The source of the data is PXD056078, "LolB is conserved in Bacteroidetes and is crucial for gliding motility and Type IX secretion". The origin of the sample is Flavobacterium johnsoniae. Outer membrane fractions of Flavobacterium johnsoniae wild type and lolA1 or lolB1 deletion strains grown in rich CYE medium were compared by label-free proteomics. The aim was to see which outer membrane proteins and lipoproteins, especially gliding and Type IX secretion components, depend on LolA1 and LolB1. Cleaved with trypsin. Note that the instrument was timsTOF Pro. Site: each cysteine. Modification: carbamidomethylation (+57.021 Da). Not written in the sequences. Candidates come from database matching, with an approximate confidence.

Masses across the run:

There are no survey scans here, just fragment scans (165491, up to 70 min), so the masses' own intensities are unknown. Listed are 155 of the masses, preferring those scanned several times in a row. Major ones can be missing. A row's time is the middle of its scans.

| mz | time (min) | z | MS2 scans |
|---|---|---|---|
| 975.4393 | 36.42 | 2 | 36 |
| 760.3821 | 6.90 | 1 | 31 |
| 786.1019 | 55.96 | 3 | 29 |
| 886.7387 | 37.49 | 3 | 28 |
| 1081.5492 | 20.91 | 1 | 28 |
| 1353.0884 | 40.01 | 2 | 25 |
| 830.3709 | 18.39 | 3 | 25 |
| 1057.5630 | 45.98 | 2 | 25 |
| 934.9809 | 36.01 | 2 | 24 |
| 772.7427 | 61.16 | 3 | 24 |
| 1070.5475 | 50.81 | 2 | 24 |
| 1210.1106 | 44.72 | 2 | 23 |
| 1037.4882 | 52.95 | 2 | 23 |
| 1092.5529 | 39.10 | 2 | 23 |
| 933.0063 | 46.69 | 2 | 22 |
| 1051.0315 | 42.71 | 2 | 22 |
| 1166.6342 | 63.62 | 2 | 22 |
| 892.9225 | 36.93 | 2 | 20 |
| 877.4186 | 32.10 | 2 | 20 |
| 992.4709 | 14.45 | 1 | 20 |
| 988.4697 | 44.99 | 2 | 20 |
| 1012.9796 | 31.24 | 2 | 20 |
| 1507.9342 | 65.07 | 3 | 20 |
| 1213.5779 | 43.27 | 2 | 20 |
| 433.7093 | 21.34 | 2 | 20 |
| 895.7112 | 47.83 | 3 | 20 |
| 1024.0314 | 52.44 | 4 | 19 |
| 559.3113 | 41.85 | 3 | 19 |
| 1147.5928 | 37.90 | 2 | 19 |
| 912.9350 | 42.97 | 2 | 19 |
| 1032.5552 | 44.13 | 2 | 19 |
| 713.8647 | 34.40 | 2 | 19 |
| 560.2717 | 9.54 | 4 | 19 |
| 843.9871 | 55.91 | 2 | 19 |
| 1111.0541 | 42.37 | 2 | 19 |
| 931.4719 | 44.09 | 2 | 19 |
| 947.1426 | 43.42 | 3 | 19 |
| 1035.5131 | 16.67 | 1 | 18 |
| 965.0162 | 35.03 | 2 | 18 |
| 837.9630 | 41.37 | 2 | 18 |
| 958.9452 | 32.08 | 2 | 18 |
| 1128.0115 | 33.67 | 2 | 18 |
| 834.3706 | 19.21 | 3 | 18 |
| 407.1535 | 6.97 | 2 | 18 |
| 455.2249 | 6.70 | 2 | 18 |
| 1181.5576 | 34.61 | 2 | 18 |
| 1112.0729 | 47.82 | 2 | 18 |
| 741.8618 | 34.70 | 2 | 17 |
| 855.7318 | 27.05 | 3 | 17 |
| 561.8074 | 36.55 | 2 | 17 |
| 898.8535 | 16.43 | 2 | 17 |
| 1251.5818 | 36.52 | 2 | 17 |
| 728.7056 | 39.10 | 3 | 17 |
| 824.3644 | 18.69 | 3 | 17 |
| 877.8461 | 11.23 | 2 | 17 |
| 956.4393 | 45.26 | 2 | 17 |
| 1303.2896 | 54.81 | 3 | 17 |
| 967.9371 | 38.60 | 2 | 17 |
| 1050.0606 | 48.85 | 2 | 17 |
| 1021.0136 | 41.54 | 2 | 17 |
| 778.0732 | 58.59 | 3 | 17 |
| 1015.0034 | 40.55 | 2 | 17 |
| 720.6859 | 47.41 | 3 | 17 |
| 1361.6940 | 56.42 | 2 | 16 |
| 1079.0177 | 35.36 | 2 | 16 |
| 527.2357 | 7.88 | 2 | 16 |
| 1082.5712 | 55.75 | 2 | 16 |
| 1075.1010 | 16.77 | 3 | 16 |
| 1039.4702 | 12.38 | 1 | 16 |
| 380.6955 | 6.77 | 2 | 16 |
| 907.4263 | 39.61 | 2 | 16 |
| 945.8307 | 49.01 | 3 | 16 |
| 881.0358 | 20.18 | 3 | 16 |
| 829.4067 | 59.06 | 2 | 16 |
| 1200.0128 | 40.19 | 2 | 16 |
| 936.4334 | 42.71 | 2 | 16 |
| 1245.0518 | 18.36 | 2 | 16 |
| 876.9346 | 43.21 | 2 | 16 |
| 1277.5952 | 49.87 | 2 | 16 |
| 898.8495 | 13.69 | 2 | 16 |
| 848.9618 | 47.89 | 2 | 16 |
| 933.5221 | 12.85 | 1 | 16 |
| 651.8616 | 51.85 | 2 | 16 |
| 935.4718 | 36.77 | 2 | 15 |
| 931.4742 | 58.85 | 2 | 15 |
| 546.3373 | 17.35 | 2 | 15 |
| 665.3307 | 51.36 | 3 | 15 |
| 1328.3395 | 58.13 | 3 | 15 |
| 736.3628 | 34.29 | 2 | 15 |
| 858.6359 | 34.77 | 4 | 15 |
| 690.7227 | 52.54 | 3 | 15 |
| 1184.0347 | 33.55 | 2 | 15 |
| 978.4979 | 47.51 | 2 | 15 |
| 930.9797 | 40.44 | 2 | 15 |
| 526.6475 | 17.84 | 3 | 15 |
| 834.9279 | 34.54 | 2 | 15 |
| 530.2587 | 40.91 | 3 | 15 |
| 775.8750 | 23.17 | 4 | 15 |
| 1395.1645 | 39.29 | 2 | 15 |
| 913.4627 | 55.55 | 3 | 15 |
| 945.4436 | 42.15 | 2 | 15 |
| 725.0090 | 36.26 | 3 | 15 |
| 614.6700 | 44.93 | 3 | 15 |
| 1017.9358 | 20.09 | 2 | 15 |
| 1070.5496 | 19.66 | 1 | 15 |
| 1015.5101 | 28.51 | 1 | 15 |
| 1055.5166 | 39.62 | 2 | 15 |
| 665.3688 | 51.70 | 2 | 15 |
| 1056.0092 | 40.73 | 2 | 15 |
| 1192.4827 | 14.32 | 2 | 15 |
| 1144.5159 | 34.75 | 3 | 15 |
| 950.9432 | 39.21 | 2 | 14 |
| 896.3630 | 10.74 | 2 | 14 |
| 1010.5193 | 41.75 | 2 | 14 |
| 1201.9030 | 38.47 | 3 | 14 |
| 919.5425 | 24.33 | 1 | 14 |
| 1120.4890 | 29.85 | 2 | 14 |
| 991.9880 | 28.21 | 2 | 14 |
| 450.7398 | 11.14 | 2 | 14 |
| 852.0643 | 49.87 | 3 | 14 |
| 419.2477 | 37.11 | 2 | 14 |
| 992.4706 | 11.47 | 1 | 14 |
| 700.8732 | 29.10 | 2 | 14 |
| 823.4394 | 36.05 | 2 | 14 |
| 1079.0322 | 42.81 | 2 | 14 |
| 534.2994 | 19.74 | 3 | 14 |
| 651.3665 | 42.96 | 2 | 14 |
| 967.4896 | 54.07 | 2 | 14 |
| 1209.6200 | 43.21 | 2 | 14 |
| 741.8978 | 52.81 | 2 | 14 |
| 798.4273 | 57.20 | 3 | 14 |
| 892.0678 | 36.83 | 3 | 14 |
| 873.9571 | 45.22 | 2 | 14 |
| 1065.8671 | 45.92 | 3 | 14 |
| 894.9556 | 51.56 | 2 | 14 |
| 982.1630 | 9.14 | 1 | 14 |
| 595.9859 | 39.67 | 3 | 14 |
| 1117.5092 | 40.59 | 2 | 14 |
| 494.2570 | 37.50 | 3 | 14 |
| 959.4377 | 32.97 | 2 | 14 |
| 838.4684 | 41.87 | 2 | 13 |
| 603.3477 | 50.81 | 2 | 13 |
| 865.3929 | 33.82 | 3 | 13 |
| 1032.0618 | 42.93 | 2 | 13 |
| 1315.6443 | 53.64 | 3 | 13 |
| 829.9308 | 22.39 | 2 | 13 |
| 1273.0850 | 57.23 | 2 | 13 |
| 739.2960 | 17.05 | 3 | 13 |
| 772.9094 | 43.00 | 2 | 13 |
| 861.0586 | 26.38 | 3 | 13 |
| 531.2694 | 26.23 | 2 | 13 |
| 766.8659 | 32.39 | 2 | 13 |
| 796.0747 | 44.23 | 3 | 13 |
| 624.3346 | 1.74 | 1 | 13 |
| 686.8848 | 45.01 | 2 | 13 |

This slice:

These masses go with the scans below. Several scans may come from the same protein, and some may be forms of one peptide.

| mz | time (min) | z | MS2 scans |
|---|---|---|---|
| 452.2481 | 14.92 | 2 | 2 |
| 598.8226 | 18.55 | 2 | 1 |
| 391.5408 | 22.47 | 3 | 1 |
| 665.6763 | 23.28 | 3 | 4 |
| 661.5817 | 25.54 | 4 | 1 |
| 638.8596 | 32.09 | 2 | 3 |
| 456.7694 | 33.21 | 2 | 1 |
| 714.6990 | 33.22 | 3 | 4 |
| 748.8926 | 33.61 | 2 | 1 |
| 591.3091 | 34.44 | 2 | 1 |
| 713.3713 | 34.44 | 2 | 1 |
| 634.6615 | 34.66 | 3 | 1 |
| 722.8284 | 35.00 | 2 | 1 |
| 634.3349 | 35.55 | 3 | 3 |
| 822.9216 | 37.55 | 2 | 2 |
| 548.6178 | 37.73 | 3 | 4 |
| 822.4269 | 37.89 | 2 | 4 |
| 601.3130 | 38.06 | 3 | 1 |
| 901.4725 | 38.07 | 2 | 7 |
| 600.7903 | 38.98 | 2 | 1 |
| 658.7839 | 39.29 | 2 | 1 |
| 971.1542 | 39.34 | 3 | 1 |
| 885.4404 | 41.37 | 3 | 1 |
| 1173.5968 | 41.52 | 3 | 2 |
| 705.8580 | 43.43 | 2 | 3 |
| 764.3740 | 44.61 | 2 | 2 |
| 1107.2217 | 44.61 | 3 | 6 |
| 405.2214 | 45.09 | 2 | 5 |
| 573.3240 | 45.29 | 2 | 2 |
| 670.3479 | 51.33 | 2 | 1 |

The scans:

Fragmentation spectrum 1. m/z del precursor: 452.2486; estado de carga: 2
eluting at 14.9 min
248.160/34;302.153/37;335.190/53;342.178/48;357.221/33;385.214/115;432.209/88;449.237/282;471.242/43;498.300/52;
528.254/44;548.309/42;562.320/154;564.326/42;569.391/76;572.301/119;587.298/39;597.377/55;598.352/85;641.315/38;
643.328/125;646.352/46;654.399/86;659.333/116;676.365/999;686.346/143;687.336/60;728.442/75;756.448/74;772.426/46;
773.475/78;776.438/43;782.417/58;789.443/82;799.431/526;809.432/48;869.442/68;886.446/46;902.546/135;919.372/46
ID: NININSTK - near certain, 99%
Protein: 3-oxoacyl-[acyl-carrier-protein] synthase 2 (SAMN05444388_101803, A0A1M5HCY0)
Fragment annotation: {"248.160": "y2", "335.190": "y3", "342.178": "b3", "432.209": "y4-NH3", "449.237": "y4", "562.320": "y5", "659.333": "y6-NH3", "676.365": "y6", "772.426": "y7-NH3", "789.443": "y7"}

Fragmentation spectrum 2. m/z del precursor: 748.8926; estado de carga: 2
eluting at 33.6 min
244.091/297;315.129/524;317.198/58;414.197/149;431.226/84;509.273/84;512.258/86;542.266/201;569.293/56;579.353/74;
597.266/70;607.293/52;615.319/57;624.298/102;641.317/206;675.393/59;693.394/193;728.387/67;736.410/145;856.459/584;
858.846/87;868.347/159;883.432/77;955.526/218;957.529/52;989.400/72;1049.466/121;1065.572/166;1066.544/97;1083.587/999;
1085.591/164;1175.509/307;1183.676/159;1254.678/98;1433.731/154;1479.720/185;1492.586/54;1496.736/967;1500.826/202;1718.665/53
ID: NEAVQVYNGYVLK - near certain, 99%
Protein: LemA protein (SAMN05444388_113102, A0A1M6S338)
Fragment annotation: {"244.091": "b2", "315.129": "b3", "414.197": "b4", "542.266": "b5", "579.353": "y5", "624.298": "b6-NH3", "641.317": "b6", "693.394": "y6", "856.459": "y7", "955.526": "y8", "1066.544": "y9-NH3", "1083.587": "y9"}

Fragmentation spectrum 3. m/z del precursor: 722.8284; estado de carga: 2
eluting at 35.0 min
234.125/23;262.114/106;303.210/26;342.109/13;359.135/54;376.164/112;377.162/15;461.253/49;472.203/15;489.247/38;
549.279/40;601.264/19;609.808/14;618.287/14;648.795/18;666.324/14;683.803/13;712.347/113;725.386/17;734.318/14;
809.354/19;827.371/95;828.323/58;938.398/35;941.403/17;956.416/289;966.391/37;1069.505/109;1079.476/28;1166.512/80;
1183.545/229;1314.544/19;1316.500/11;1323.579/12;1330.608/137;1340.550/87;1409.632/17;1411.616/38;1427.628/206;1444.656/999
ID: NFNIEDYMDRK - near certain, 99%
Protein: 3-oxoacyl-[acyl-carrier-protein] synthase 2 (SAMN05444388_101803, A0A1M5HCY0)
Fragment annotation: {"234.125": "a2", "262.114": "b2", "303.210": "y2", "359.135": "b3-NH3", "376.164": "b3", "461.253": "a4", "472.203": "int(NIED)", "489.247": "b4", "549.279": "y4", "601.264": "b5-NH3", "618.287": "b5", "712.347": "y5", "809.354": "y6-H2O", "827.371": "y6", "938.398": "y7-H2O", "956.416": "y7", "1069.505": "y8", "1166.512": "y9-NH3", "1183.545": "y9", "1330.608": "y10", "1444.656": "parent"}

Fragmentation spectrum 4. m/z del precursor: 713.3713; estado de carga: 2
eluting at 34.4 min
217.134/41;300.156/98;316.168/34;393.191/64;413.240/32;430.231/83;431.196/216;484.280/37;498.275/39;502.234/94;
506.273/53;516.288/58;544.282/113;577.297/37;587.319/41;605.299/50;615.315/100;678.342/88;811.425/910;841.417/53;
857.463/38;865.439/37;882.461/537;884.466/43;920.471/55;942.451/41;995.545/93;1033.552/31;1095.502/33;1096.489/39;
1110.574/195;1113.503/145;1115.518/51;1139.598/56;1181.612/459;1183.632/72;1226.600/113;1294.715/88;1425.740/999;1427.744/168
ID: MIADIAPAHISMR - near certain, 99%
Protein: 3-oxoacyl-[acyl-carrier-protein] synthase 2 (SAMN05444388_101803, A0A1M5HCY0)
Fragment annotation: {"217.134": "a2", "300.156": "int(IAD)", "316.168": "b3", "393.191": "y3", "413.240": "int(IADI)", "431.196": "b4", "498.275": "y9++", "506.273": "y4", "516.288": "a5", "544.282": "b5", "587.319": "a6", "615.315": "b6", "811.425": "y7", "865.439": "y8-NH3", "882.461": "y8", "920.471": "b9", "995.545": "y9", "1033.552": "b10", "1110.574": "y10", "1181.612": "y11", "1425.740": "parent"}
Looks chimeric with: TVLGNTYTFPDAK, 2+, precursor 713.86. Ions: y4 430.231, y5 577.297, y6 678.342, y8 942.451, y11 1226.600

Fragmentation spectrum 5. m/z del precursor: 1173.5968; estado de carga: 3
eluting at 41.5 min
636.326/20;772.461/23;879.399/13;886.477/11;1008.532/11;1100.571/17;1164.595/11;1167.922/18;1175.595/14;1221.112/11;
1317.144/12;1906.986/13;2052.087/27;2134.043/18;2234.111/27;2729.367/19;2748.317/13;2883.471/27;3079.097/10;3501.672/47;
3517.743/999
ID: AKATSVTIDPSNVTPEQLAQFNQAQSGVSSSLSR - toss-up, 60%
Protein: LemA protein (SAMN05444388_113102, A0A1M6S338), if the peptide is right
Fragment annotation: {"636.326": "y6", "772.461": "b8", "1167.922": "parent-NH3+++", "1221.112": "b23++", "1906.986": "b19-NH3", "2052.087": "b20", "2134.043": "y20", "2729.367": "y26-H2O", "2883.471": "b28"}

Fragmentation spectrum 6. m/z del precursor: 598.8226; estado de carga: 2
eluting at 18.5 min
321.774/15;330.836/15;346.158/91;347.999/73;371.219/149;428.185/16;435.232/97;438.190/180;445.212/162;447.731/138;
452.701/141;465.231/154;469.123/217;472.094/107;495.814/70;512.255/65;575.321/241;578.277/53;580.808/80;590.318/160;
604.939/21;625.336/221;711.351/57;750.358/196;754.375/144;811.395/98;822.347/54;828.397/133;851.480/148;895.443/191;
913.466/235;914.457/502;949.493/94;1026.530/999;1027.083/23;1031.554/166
ID: AVISNSLEAHR - very likely, 90%
Protein: Protein disulfide-isomerase (SAMN05444388_12120, A0A1M5VZ35)
Fragment annotation: {"512.255": "y4", "590.318": "parent-NH3++", "625.336": "y5", "895.443": "y8-H2O", "913.466": "y8", "1026.530": "y9"}

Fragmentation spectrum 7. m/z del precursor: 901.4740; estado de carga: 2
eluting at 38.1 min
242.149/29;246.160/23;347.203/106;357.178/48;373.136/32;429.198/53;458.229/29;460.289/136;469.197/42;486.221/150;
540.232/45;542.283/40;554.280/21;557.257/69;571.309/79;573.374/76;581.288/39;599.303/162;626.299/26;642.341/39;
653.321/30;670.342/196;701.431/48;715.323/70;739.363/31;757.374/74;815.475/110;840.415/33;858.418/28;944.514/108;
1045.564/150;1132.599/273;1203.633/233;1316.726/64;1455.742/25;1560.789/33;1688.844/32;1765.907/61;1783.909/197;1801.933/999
ID: LQDELASTENQILTAR - near certain, 99%
Protein: LemA protein (SAMN05444388_113102, A0A1M6S338)
Fragment annotation: {"242.149": "b2", "246.160": "y2", "347.203": "y3", "357.178": "b3", "373.136": "int(QDE)", "429.198": "int(DELA)", "458.229": "a4", "460.289": "y4", "469.197": "b4-NH3", "486.221": "b4", "571.309": "a5", "573.374": "y5", "581.288": "b5-H2O", "599.303": "b5", "653.321": "b6-NH3", "670.342": "b6", "701.431": "y6", "739.363": "b7-H2O", "757.374": "b7", "815.475": "y7", "840.415": "b8-H2O", "858.418": "b8", "944.514": "y8", "1045.564": "y9", "1132.599": "y10", "1203.633": "y11", "1316.726": "y12", "1455.742": "b13", "1560.789": "y14", "1688.844": "y15", "1801.933": "parent"}

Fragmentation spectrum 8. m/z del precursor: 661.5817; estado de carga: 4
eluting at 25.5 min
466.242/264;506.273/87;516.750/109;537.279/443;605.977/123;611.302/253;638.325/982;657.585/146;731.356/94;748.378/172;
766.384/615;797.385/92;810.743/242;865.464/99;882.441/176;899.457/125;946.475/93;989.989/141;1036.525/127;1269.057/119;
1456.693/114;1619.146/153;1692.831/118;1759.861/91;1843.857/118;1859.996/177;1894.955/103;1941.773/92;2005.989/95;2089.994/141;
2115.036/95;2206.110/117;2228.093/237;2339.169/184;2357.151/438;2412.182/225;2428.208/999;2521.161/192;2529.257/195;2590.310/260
ID: NTALQHSQAVNKEWGNVQTAYQR - near certain, 99%
Protein: LemA protein (SAMN05444388_113102, A0A1M6S338)
Fragment annotation: {"466.242": "y3", "537.279": "y4", "638.325": "y5", "731.356": "y12-H2O++", "748.378": "y6-H2O", "766.384": "y6", "797.385": "y13++", "865.464": "y7", "882.441": "y15++", "946.475": "y16++", "989.989": "y17++", "1036.525": "y9", "1692.831": "y14", "2005.989": "b18", "2089.994": "b19-NH3", "2339.169": "y20-H2O", "2357.151": "y20", "2428.208": "y21", "2529.257": "y22"}

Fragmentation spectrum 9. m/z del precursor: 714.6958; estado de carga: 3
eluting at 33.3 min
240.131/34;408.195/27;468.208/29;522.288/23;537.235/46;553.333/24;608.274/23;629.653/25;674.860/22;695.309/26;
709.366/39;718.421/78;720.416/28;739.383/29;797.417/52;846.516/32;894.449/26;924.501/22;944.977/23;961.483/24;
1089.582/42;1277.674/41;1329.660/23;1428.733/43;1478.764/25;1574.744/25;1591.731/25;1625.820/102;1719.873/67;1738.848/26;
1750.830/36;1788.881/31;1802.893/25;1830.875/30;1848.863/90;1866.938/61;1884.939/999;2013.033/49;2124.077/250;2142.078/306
ID: EKPYFEASTGADKPVEVKF - near certain, 99%
Protein: LemA protein (SAMN05444388_113102, A0A1M6S338)
Fragment annotation: {"240.131": "b2-H2O", "408.195": "int(PYF)", "468.208": "b8-NH3++", "522.288": "y4", "537.235": "int(PYFE)", "553.333": "int(PVEVK)", "608.274": "int(PYFEA)", "674.860": "y13++", "695.309": "int(PYFEAS)", "718.421": "y6", "739.383": "y14++", "846.516": "y7", "894.449": "y16++", "1089.582": "y10", "1277.674": "y12", "1830.875": "b17-H2O", "1866.938": "y17-H2O", "1884.939": "y17", "2013.033": "y18", "2142.078": "parent"}

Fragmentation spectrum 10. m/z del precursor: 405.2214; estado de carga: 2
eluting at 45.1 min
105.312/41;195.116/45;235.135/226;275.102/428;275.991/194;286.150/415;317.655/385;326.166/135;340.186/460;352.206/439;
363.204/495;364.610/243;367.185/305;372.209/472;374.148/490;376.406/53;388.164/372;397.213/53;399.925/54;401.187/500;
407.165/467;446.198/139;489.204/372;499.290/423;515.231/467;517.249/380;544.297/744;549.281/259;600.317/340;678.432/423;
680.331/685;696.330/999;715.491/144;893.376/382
ID: unidentified

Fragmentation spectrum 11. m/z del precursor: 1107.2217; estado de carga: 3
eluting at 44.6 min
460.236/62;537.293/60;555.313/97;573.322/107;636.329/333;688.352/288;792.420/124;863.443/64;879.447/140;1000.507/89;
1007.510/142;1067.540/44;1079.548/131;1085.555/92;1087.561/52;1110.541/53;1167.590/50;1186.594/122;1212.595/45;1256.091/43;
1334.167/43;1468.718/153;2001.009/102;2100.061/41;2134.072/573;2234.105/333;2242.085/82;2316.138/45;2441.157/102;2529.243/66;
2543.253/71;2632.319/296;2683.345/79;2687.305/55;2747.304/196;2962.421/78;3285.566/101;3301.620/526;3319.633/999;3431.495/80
ID: ATSVTIDPSNVTPEQLAQFNQAQSGVSSSLSR - very likely, 90%
Protein: LemA protein (SAMN05444388_113102, A0A1M6S338)
Fragment annotation: {"460.236": "b5", "555.313": "b6-H2O", "573.322": "b6", "636.329": "y6", "688.352": "b7", "792.420": "y8", "879.447": "y9", "1007.510": "y10", "1067.540": "y20++", "1085.555": "b11", "1167.590": "y22++", "1186.594": "b12", "2134.072": "y20", "2242.085": "b21", "2316.138": "y22-H2O", "2441.157": "b23", "2632.319": "y25", "2747.304": "y26", "3319.633": "parent"}

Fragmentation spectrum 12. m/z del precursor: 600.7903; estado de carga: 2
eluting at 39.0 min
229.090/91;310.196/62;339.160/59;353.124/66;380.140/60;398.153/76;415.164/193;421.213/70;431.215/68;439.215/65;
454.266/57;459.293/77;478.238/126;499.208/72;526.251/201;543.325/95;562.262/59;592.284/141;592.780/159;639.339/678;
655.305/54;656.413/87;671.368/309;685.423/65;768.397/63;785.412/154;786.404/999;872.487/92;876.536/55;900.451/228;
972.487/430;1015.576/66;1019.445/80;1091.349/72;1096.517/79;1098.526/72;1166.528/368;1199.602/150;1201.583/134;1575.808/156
ID: NNWFLSEYK - near certain, 99%
Protein: LemA protein (SAMN05444388_113102, A0A1M6S338)
Fragment annotation: {"229.090": "b2", "398.153": "b3-NH3", "421.213": "y3-H2O", "439.215": "y3", "478.238": "y7-NH3++", "526.251": "y4", "592.284": "parent-NH3++", "592.780": "parent-NH3++ M+1", "639.339": "y5", "768.397": "y6-H2O", "786.404": "y6", "972.487": "y7"}

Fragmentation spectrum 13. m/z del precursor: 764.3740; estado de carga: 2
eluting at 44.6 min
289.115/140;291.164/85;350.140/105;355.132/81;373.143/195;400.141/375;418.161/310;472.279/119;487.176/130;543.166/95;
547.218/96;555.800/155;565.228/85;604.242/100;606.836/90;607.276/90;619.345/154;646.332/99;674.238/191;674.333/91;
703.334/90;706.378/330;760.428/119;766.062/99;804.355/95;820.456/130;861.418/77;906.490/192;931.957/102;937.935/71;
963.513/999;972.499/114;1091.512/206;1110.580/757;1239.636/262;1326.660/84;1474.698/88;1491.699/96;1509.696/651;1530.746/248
ID: none found

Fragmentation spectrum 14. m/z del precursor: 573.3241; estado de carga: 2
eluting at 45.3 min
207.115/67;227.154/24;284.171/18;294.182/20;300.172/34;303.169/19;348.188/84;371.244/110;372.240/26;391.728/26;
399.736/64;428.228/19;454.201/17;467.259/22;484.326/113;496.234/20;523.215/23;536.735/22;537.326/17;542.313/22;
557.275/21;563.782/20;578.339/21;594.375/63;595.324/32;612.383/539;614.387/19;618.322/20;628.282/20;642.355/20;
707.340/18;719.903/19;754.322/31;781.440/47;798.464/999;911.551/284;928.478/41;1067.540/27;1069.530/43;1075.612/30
ID: AYIWQLPVR - near certain, 99%
Protein: Ni/Fe-hydrogenase, b-type cytochrome subunit (Fjoh_3908, A5FD06)
Fragment annotation: {"207.115": "a2", "300.172": "int(IW)", "348.188": "b3", "371.244": "y3", "399.736": "y6++", "428.228": "int(IWQ)", "484.326": "y4", "612.383": "y5", "781.440": "y6-NH3", "798.464": "y6", "911.551": "y7"}

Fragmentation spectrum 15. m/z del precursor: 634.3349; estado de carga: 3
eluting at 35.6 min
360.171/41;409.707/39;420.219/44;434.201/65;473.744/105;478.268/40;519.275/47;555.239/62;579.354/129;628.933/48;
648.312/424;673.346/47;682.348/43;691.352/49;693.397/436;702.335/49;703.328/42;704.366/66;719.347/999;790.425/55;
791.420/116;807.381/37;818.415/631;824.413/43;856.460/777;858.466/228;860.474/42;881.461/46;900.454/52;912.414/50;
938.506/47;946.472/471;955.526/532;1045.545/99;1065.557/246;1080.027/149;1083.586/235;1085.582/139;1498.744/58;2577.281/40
Against scan 2, this peptide measures about 404.21 Da heavier. The peaks in common include that scan's y5, y6, y7, y8 and y9. Shifted by that mass: scan 2's b2 to 648.312 (b5 here), b3 to 719.347 (b6 here), b4 to 818.415 (b7 here), b5 to 946.472 (b8 here), b6 to 1045.545 (b9 here).
ID: TRFNEAVQVYNGYVLK - near certain, 99%
Protein: LemA protein (SAMN05444388_113102, A0A1M6S338)
Fragment annotation: {"360.171": "b6++", "409.707": "b7++", "420.219": "y7-NH3++", "434.201": "int(VYNG)", "473.744": "b8++", "478.268": "y8++", "519.275": "b4", "579.354": "y5", "648.312": "b5", "691.352": "a6", "693.397": "y6", "719.347": "b6", "790.425": "a7", "818.415": "b7", "856.460": "y7", "938.506": "y8-NH3", "946.472": "b8", "955.526": "y8", "1045.545": "b9", "1083.586": "y9"}

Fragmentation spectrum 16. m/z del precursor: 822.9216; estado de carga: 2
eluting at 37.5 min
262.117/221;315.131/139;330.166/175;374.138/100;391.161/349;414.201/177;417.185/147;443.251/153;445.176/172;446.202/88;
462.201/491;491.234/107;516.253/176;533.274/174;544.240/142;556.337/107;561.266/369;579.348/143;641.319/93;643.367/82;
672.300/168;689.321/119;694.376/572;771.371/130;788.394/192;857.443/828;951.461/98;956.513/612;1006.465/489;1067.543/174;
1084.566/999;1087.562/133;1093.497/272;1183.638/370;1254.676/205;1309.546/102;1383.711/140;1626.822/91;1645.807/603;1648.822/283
ID: FNEAVQVYN(deam)GYVLK - near certain, 98%
Protein: LemA protein (SAMN05444388_113102, A0A1M6S338)
Fragment annotation: {"262.117": "b2", "315.131": "int(NEA)", "374.138": "b3-NH3", "391.161": "b3", "414.201": "int(NEAV)", "445.176": "b4-NH3", "462.201": "b4", "533.274": "a5", "544.240": "b5-NH3", "561.266": "b5", "579.348": "y5", "672.300": "b6-NH3", "689.321": "b6", "694.376": "y6", "771.371": "b7-NH3", "788.394": "b7", "857.443": "y7", "951.461": "b8", "956.513": "y8", "1067.543": "y9-NH3", "1084.566": "y9", "1183.638": "y10", "1254.676": "y11", "1383.711": "y12"}

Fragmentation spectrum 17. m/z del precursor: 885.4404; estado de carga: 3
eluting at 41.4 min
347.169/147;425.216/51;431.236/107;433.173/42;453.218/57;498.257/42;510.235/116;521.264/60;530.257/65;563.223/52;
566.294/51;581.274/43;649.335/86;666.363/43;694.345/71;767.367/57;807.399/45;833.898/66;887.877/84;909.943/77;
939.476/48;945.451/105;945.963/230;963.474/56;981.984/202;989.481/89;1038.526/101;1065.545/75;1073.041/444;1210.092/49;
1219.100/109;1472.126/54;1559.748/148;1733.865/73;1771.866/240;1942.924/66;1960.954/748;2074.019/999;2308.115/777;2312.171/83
ID: FAQYAIAASDEAIKDAGLTNDNIDK - very likely, 90%
Protein: 3-oxoacyl-[acyl-carrier-protein] synthase 2 (SAMN05444388_101803, A0A1M5HCY0)
Fragment annotation: {"347.169": "b3", "510.235": "b4", "581.274": "b5", "694.345": "b6", "909.943": "y17++", "945.451": "y18++", "989.481": "y9", "1073.041": "y21++", "1210.092": "y23-NH3++", "1942.924": "y19-H2O", "1960.954": "y19", "2074.019": "y20", "2308.115": "y22"}

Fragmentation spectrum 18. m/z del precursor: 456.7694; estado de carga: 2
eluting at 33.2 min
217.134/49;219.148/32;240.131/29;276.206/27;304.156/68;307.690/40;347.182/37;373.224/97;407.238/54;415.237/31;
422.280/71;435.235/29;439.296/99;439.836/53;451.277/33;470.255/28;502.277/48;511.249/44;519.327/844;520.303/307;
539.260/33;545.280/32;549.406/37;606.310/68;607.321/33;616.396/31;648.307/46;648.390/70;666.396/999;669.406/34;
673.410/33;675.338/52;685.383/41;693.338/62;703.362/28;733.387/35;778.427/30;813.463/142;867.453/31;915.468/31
ID: VFFPFKK - near certain, 99%
Protein: Ni/Fe-hydrogenase, b-type cytochrome subunit (Fjoh_3908, A5FD06)
Fragment annotation: {"219.148": "a2", "373.224": "int(PFK)", "407.238": "y6++", "422.280": "y3", "519.327": "y4", "539.260": "int(FFPF)", "666.396": "y5", "813.463": "y6"}

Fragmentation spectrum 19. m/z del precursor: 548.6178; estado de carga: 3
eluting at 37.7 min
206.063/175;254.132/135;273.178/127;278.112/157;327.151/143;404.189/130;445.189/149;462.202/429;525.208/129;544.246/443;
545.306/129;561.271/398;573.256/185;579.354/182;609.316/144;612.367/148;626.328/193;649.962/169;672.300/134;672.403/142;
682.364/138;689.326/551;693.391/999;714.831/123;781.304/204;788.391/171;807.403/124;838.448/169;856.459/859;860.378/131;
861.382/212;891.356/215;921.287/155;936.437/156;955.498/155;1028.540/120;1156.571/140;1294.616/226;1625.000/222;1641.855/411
Compared with scan 16, this peptide measures about 1.00 Da lighter. Shared peaks include that scan's b4, b5, b6, b7 and y5. Moved by the same mass: scan 16's y6 to 693.391, y7 to 856.459.
ID: FNEAVQVYNGYVLK - very likely, 90%
Protein: LemA protein (SAMN05444388_113102, A0A1M6S338)
Fragment annotation: {"278.112": "int(YN)", "462.202": "b4", "544.246": "b5-NH3", "561.271": "b5", "579.354": "y5", "672.300": "b6-NH3", "689.326": "b6", "693.391": "y6", "788.391": "b7", "856.459": "y7"}

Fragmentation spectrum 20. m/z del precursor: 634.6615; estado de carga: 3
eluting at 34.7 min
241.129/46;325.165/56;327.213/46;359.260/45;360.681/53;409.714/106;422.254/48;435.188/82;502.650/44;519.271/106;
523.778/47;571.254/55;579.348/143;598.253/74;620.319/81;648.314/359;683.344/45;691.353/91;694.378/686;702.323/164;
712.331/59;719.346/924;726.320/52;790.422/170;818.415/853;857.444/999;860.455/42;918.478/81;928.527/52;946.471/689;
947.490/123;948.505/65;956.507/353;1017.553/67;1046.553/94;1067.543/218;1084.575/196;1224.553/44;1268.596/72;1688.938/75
Relative to scan 15, the neutral mass is about 0.98 Da heavier. Shared peaks include that scan's b4, b5, b6, b7, b7++, b8 and y5. Moved by the same mass: scan 15's y6 to 694.378, y7 to 857.444, y8 to 956.507, y9 to 1084.575.
ID: TRFNEAVQVYN(deam)GYVLK - near certain, 99%
Protein: LemA protein (SAMN05444388_113102, A0A1M6S338)
Fragment annotation: {"241.129": "b2-NH3", "359.260": "y3", "409.714": "b7++", "435.188": "int(VYN(deam)G)", "519.271": "b4", "579.348": "y5", "620.319": "a5", "648.314": "b5", "683.344": "y12-H2O++", "691.353": "a6", "694.378": "y6", "702.323": "b6-NH3", "719.346": "b6", "790.422": "a7", "818.415": "b7", "857.444": "y7", "918.478": "a8", "946.471": "b8", "956.507": "y8", "1067.543": "y9-NH3", "1084.575": "y9"}

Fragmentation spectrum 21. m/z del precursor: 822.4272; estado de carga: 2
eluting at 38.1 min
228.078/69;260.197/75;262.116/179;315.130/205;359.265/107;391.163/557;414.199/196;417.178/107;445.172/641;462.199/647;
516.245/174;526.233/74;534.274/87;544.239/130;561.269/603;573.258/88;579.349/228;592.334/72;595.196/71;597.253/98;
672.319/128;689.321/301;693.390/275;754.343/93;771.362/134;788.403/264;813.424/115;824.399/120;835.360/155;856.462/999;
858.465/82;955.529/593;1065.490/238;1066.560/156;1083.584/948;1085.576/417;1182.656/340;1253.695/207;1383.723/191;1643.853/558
The same neutral mass as scan 19, at another charge and at about the same time. The peaks in common include that scan's b4, b5, b6, b7, y5, y6 and y7.
ID: FNEAVQVYNGYVLK - near certain, 98%
Protein: LemA protein (SAMN05444388_113102, A0A1M6S338)
Fragment annotation: {"260.197": "y2", "262.116": "b2", "315.130": "int(NEA)", "359.265": "y3", "391.163": "b3", "414.199": "int(NEAV)", "445.172": "b4-NH3", "462.199": "b4", "544.239": "b5-NH3", "561.269": "b5", "579.349": "y5", "689.321": "b6", "693.390": "y6", "771.362": "b7-NH3", "788.403": "b7", "813.424": "parent-H2O++", "856.462": "y7", "955.529": "y8", "1065.490": "b9", "1066.560": "y9-NH3", "1083.584": "y9", "1182.656": "y10", "1253.695": "y11", "1643.853": "parent"}

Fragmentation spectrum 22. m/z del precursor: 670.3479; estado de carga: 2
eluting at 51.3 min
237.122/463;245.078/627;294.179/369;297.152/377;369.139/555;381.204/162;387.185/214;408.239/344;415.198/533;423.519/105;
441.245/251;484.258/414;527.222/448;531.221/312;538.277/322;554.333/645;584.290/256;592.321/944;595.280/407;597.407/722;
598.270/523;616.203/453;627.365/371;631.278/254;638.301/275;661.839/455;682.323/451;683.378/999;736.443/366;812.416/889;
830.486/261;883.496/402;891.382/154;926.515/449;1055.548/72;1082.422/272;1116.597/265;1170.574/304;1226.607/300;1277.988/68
ID: LGDEIEEIFFK - near certain, 99%
Protein: Protein disulfide-isomerase (SAMN05444388_12120, A0A1M5VZ35)
Fragment annotation: {"294.179": "y2", "441.245": "y3", "554.333": "y4", "661.839": "parent-NH3++", "683.378": "y5", "812.416": "y6", "1226.607": "y10"}

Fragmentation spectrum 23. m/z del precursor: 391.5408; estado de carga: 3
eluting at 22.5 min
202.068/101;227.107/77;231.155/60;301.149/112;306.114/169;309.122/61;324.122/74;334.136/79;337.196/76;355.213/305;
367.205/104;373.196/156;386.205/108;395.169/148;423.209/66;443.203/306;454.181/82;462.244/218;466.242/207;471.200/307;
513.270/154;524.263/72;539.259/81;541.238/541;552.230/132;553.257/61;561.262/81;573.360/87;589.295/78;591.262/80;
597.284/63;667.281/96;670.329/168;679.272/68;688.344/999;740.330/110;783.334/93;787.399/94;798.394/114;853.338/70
ID: AISNVFGEHAK - very likely, 90%
Protein: 3-oxoacyl-[acyl-carrier-protein] synthase 2 (SAMN05444388_101803, A0A1M5HCY0)
Fragment annotation: {"301.149": "int(SNV)", "337.196": "y3-H2O", "355.213": "y3", "386.205": "b4", "395.169": "int(GEHA)", "466.242": "y4-H2O", "471.200": "int(FGEH)", "670.329": "y6-H2O", "688.344": "y6", "787.399": "y7"}

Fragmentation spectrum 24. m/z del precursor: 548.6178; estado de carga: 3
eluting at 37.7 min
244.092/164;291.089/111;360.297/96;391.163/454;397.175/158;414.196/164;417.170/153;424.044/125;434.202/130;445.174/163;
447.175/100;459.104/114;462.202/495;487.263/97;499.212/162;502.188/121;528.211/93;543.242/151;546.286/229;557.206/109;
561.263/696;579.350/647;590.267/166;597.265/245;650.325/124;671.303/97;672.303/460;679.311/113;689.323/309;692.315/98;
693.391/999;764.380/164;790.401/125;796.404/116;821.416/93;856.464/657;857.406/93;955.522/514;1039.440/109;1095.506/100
Same precursor as scan 19 and at about the same time. Recurring here: scan 19's b4, b5, b6, y5, y6 and y7.
ID: FNEAVQVYNGYVLK - near certain, 99%
Protein: LemA protein (SAMN05444388_113102, A0A1M6S338)
Fragment annotation: {"244.092": "int(NE)", "391.163": "b3", "414.196": "int(NEAV)", "434.202": "a4", "445.174": "b4-NH3", "462.202": "b4", "561.263": "b5", "579.350": "y5", "671.303": "b6-H2O", "672.303": "b6-NH3", "689.323": "b6", "693.391": "y6", "856.464": "y7", "955.522": "y8"}

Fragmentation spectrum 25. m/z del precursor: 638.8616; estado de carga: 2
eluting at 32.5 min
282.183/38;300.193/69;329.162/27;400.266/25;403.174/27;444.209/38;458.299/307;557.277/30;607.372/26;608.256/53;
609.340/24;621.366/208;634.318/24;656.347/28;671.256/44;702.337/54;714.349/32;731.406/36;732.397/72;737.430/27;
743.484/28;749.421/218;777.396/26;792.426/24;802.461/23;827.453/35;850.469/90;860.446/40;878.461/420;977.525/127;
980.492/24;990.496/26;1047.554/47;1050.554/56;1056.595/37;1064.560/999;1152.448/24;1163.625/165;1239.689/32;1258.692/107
ID: LVSVEQYPTLK - near certain, 99%
Protein: LemA protein (SAMN05444388_113102, A0A1M6S338)
Fragment annotation: {"282.183": "b3-H2O", "300.193": "b3", "444.209": "int(SVEQ)", "458.299": "y4", "621.366": "y5", "731.406": "y6-H2O", "732.397": "y6-NH3", "749.421": "y6", "860.446": "y7-H2O", "878.461": "y7", "977.525": "y8", "1047.554": "y9-NH3", "1064.560": "y9", "1163.625": "y10"}

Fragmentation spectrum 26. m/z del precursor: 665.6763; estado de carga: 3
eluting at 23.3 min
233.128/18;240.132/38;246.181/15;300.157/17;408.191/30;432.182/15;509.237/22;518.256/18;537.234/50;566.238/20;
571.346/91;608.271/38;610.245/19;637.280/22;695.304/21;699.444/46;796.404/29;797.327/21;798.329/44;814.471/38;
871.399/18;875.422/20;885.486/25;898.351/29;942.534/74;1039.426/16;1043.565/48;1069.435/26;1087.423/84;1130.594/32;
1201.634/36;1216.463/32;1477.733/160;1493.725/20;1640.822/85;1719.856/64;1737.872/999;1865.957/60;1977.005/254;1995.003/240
Against scan 9, the neutral mass is about 147.06 Da lighter. Moved by the same mass: that scan's y7 to 699.444 (y6 here), y10 to 942.534 (y9 here), y12 to 1130.594 (y11 here), y17 to 1737.872 (y16 here), y18 to 1865.957 (y17 here).
ID: EKPYFEASTGADKPVEVK - near certain, 99%
Protein: LemA protein (SAMN05444388_113102, A0A1M6S338)
Fragment annotation: {"240.132": "b2-H2O", "246.181": "y2", "408.191": "int(PYF)", "518.256": "b4", "537.234": "int(PYFE)", "571.346": "y5", "608.271": "int(PYFEA)", "695.304": "int(PYFEAS)", "699.444": "y6", "814.471": "y7", "875.422": "b16++", "942.534": "y9", "1043.565": "y10", "1130.594": "y11", "1201.634": "y12", "1477.733": "y14", "1640.822": "y15", "1719.856": "y16-H2O", "1737.872": "y16", "1865.957": "y17", "1995.003": "parent"}

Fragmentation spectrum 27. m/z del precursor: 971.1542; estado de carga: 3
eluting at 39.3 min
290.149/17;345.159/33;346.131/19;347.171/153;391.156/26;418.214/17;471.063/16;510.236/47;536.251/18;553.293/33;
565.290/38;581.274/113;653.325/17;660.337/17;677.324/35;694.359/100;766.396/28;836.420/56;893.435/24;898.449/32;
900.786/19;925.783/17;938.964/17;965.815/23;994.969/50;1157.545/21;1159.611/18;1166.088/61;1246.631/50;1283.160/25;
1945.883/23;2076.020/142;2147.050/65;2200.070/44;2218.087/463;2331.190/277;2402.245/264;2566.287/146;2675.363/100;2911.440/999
Against scan 17, the neutral mass is about 257.14 Da heavier. Recurring here: that scan's b3, b4, b5 and b6. Shifted by that mass: that scan's y9 to 1246.631 (y11 here), y19 to 2218.087 (y21 here), y20 to 2331.190 (y22 here).
ID: FAQYAIAASDEAIKDAGLTNDNIDKTR - very likely, 90%
Protein: 3-oxoacyl-[acyl-carrier-protein] synthase 2 (SAMN05444388_101803, A0A1M5HCY0)
Fragment annotation: {"347.171": "b3", "510.236": "b4", "581.274": "b5", "677.324": "b6-NH3", "694.359": "b6", "836.420": "b8", "898.449": "y25+++", "1166.088": "y22++", "1246.631": "y11", "1283.160": "y24++", "2076.020": "y19", "2147.050": "y20", "2200.070": "y21-H2O", "2218.087": "y21", "2331.190": "y22", "2402.245": "y23", "2675.363": "y25-H2O", "2911.440": "parent"}

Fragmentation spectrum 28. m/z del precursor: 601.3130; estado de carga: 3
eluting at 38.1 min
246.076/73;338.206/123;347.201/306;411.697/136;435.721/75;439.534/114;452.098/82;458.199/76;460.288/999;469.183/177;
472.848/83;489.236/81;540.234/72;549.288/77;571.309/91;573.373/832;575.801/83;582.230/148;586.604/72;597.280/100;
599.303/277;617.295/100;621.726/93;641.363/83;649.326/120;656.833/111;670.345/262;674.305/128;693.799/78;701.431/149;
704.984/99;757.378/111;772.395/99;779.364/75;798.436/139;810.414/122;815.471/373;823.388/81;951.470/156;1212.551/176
The same neutral mass as scan 7, in a different charge state and at about the same time. Recurring here: scan 7's b5, b6, b7, y3, y4, y5, y6 and y7.
ID: LQDELASTENQILTAR - near certain, 99%
Protein: LemA protein (SAMN05444388_113102, A0A1M6S338)
Fragment annotation: {"347.201": "y3", "460.288": "y4", "571.309": "a5", "573.373": "y5", "599.303": "b5", "670.345": "b6", "701.431": "y6", "757.378": "b7", "772.395": "y14-NH3++", "798.436": "y7-NH3", "815.471": "y7", "1212.551": "b11-NH3"}

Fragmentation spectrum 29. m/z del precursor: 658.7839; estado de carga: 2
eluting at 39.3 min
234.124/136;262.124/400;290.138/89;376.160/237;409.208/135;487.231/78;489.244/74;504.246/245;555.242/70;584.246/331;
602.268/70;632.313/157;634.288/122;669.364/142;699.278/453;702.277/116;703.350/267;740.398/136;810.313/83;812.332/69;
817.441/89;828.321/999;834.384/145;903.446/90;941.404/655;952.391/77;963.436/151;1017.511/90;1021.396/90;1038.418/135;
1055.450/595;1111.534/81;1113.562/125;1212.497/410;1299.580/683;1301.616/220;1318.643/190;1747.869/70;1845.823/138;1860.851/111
Relative to scan 3, this peptide measures about 128.09 Da lighter. Shared peaks include scan 3's b3 and b4. Shifted by that mass: scan 3's y5 to 584.246 (y4 here), y6 to 699.278 (y5 here), y7 to 828.321 (y6 here), y8 to 941.404 (y7 here), y9 to 1055.450 (y8 here).
ID: NFNIEDYMDR - near certain, 99%
Protein: 3-oxoacyl-[acyl-carrier-protein] synthase 2 (SAMN05444388_101803, A0A1M5HCY0)
Fragment annotation: {"234.124": "a2", "376.160": "b3", "489.244": "b4", "504.246": "int(FNIE)", "584.246": "y4", "699.278": "y5", "810.313": "y6-H2O", "828.321": "y6", "941.404": "y7", "1038.418": "y8-NH3", "1055.450": "y8"}

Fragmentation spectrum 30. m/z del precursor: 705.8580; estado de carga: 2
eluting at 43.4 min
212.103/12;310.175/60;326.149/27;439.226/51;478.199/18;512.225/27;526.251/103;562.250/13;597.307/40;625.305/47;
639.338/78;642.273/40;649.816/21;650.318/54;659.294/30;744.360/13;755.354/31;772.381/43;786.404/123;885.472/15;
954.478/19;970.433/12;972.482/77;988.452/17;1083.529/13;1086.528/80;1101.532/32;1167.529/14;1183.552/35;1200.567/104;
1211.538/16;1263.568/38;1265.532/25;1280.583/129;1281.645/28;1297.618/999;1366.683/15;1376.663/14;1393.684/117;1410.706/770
Compared with scan 12, this peptide measures about 210.14 Da heavier. Shared peaks include that scan's y4, y5 and y6. Moved by the same mass: scan 12's b2 to 439.226 (b4 here).
ID: IPNNWFLSEYK - near certain, 99%
Protein: LemA protein (SAMN05444388_113102, A0A1M6S338)
Fragment annotation: {"212.103": "int(PN)", "310.175": "y2", "439.226": "b4", "512.225": "int(PNNW)", "526.251": "y4", "625.305": "b5", "639.338": "y5", "659.294": "int(PNNWF)", "755.354": "b6-NH3", "772.381": "b6", "786.404": "y6", "885.472": "b7", "954.478": "b8-H2O", "972.482": "b8", "1083.529": "b9-H2O", "1086.528": "y8", "1101.532": "b9", "1183.552": "y9-NH3", "1200.567": "y9", "1280.583": "y10-NH3", "1297.618": "y10", "1410.706": "parent"}

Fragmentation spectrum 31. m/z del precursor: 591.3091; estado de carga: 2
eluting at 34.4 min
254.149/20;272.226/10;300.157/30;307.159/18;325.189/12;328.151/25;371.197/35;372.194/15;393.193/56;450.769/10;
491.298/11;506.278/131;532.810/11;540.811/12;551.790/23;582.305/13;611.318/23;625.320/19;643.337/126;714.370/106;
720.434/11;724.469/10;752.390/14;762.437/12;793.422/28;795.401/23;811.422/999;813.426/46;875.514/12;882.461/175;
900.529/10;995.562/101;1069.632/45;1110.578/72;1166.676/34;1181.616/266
Compared with scan 4, this peptide measures about 244.12 Da lighter. Shared peaks include scan 4's y3, y4, y7, y8, y9 and y10. Moved by the same mass: that scan's b5 to 300.157 (b3 here), b6 to 371.197 (b4 here).
ID: ADIAPAHISMR - near certain, 99%
Protein: 3-oxoacyl-[acyl-carrier-protein] synthase 2 (SAMN05444388_101803, A0A1M5HCY0)
Fragment annotation: {"300.157": "b3", "371.197": "b4", "393.193": "y3", "506.278": "y4", "582.305": "parent-H2O++", "625.320": "y5-H2O", "643.337": "y5", "714.370": "y6", "793.422": "y7-H2O", "811.422": "y7", "882.461": "y8", "995.562": "y9", "1110.578": "y10", "1181.616": "parent"}

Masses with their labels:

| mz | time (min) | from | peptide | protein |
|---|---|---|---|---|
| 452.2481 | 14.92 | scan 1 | NININSTK | 3-oxoacyl-[acyl-carrier-protein] synthase 2 (A0A1M5HCY0) |
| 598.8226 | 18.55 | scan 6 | AVISNSLEAHR | Protein disulfide-isomerase (A0A1M5VZ35) |
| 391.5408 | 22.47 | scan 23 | AISNVFGEHAK | 3-oxoacyl-[acyl-carrier-protein] synthase 2 (A0A1M5HCY0) |
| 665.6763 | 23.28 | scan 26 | EKPYFEASTGADKPVEVK | LemA protein (A0A1M6S338) |
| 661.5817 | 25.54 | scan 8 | NTALQHSQAVNKEWGNVQTAYQR | LemA protein (A0A1M6S338) |
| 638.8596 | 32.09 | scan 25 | LVSVEQYPTLK | LemA protein (A0A1M6S338) |
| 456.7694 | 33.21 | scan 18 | VFFPFKK | Ni/Fe-hydrogenase, b-type cytochrome subunit (A5FD06) |
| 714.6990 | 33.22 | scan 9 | EKPYFEASTGADKPVEVKF | LemA protein (A0A1M6S338) |
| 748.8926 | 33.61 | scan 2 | NEAVQVYNGYVLK | LemA protein (A0A1M6S338) |
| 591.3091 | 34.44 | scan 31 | ADIAPAHISMR | 3-oxoacyl-[acyl-carrier-protein] synthase 2 (A0A1M5HCY0) |
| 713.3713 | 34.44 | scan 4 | MIADIAPAHISMR | 3-oxoacyl-[acyl-carrier-protein] synthase 2 (A0A1M5HCY0) |
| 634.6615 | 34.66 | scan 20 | TRFNEAVQVYN(deam)GYVLK | LemA protein (A0A1M6S338) |
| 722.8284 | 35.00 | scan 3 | NFNIEDYMDRK | 3-oxoacyl-[acyl-carrier-protein] synthase 2 (A0A1M5HCY0) |
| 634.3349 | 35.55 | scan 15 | TRFNEAVQVYNGYVLK | LemA protein (A0A1M6S338) |
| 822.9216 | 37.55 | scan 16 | FNEAVQVYN(deam)GYVLK | LemA protein (A0A1M6S338) |
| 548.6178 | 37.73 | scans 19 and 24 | FNEAVQVYNGYVLK | LemA protein (A0A1M6S338) |
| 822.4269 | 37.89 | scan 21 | FNEAVQVYNGYVLK | LemA protein (A0A1M6S338) |
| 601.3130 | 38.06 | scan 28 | LQDELASTENQILTAR | LemA protein (A0A1M6S338) |
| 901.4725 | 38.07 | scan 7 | LQDELASTENQILTAR | LemA protein (A0A1M6S338) |
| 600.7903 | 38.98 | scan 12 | NNWFLSEYK | LemA protein (A0A1M6S338) |
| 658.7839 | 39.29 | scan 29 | NFNIEDYMDR | 3-oxoacyl-[acyl-carrier-protein] synthase 2 (A0A1M5HCY0) |
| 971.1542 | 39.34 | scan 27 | FAQYAIAASDEAIKDAGLTNDNIDKTR | 3-oxoacyl-[acyl-carrier-protein] synthase 2 (A0A1M5HCY0) |
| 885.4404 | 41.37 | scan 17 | FAQYAIAASDEAIKDAGLTNDNIDK | 3-oxoacyl-[acyl-carrier-protein] synthase 2 (A0A1M5HCY0) |
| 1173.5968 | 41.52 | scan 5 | AKATSVTIDPSNVTPEQLAQFNQAQSGVSSSLSR (uncertain) | LemA protein (A0A1M6S338), if the peptide is right |
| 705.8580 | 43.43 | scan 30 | IPNNWFLSEYK | LemA protein (A0A1M6S338) |
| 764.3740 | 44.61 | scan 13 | unknown | - |
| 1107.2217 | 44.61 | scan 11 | ATSVTIDPSNVTPEQLAQFNQAQSGVSSSLSR | LemA protein (A0A1M6S338) |
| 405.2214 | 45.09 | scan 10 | unknown | - |
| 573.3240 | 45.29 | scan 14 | AYIWQLPVR | Ni/Fe-hydrogenase, b-type cytochrome subunit (A5FD06) |
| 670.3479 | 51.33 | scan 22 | LGDEIEEIFFK | Protein disulfide-isomerase (A0A1M5VZ35) |

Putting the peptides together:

- Scans 1, 3, 4, 17, 23, 27, 29 and 31: 8 peptides of 3-oxoacyl-[acyl-carrier-protein] synthase 2 (SAMN05444388_101803, A0A1M5HCY0). These scans cover residues 56-66, 74-100, 139-151 and 319-337 of its 417 residues.
- Scans 2, 7, 8, 9, 11, 12, 15, 16, 19, 20, 21, 24, 25, 26, 28 and 30: 11 peptides of LemA protein (SAMN05444388_113102, A0A1M6S338). These scans cover residues 27-49, 82-113, 115-125 and 133-194 of its 194 residues. Scan 5 may belong here too.
- Scans 6 and 22: 2 peptides of Protein disulfide-isomerase (SAMN05444388_12120, A0A1M5VZ35). These scans cover residues 92-102 and 112-122 of its 209 residues.
- Scans 14 and 18: 2 peptides of Ni/Fe-hydrogenase, b-type cytochrome subunit (Fjoh_3908, A5FD06). These scans cover residues 11-19 and 93-99 of its 253 residues.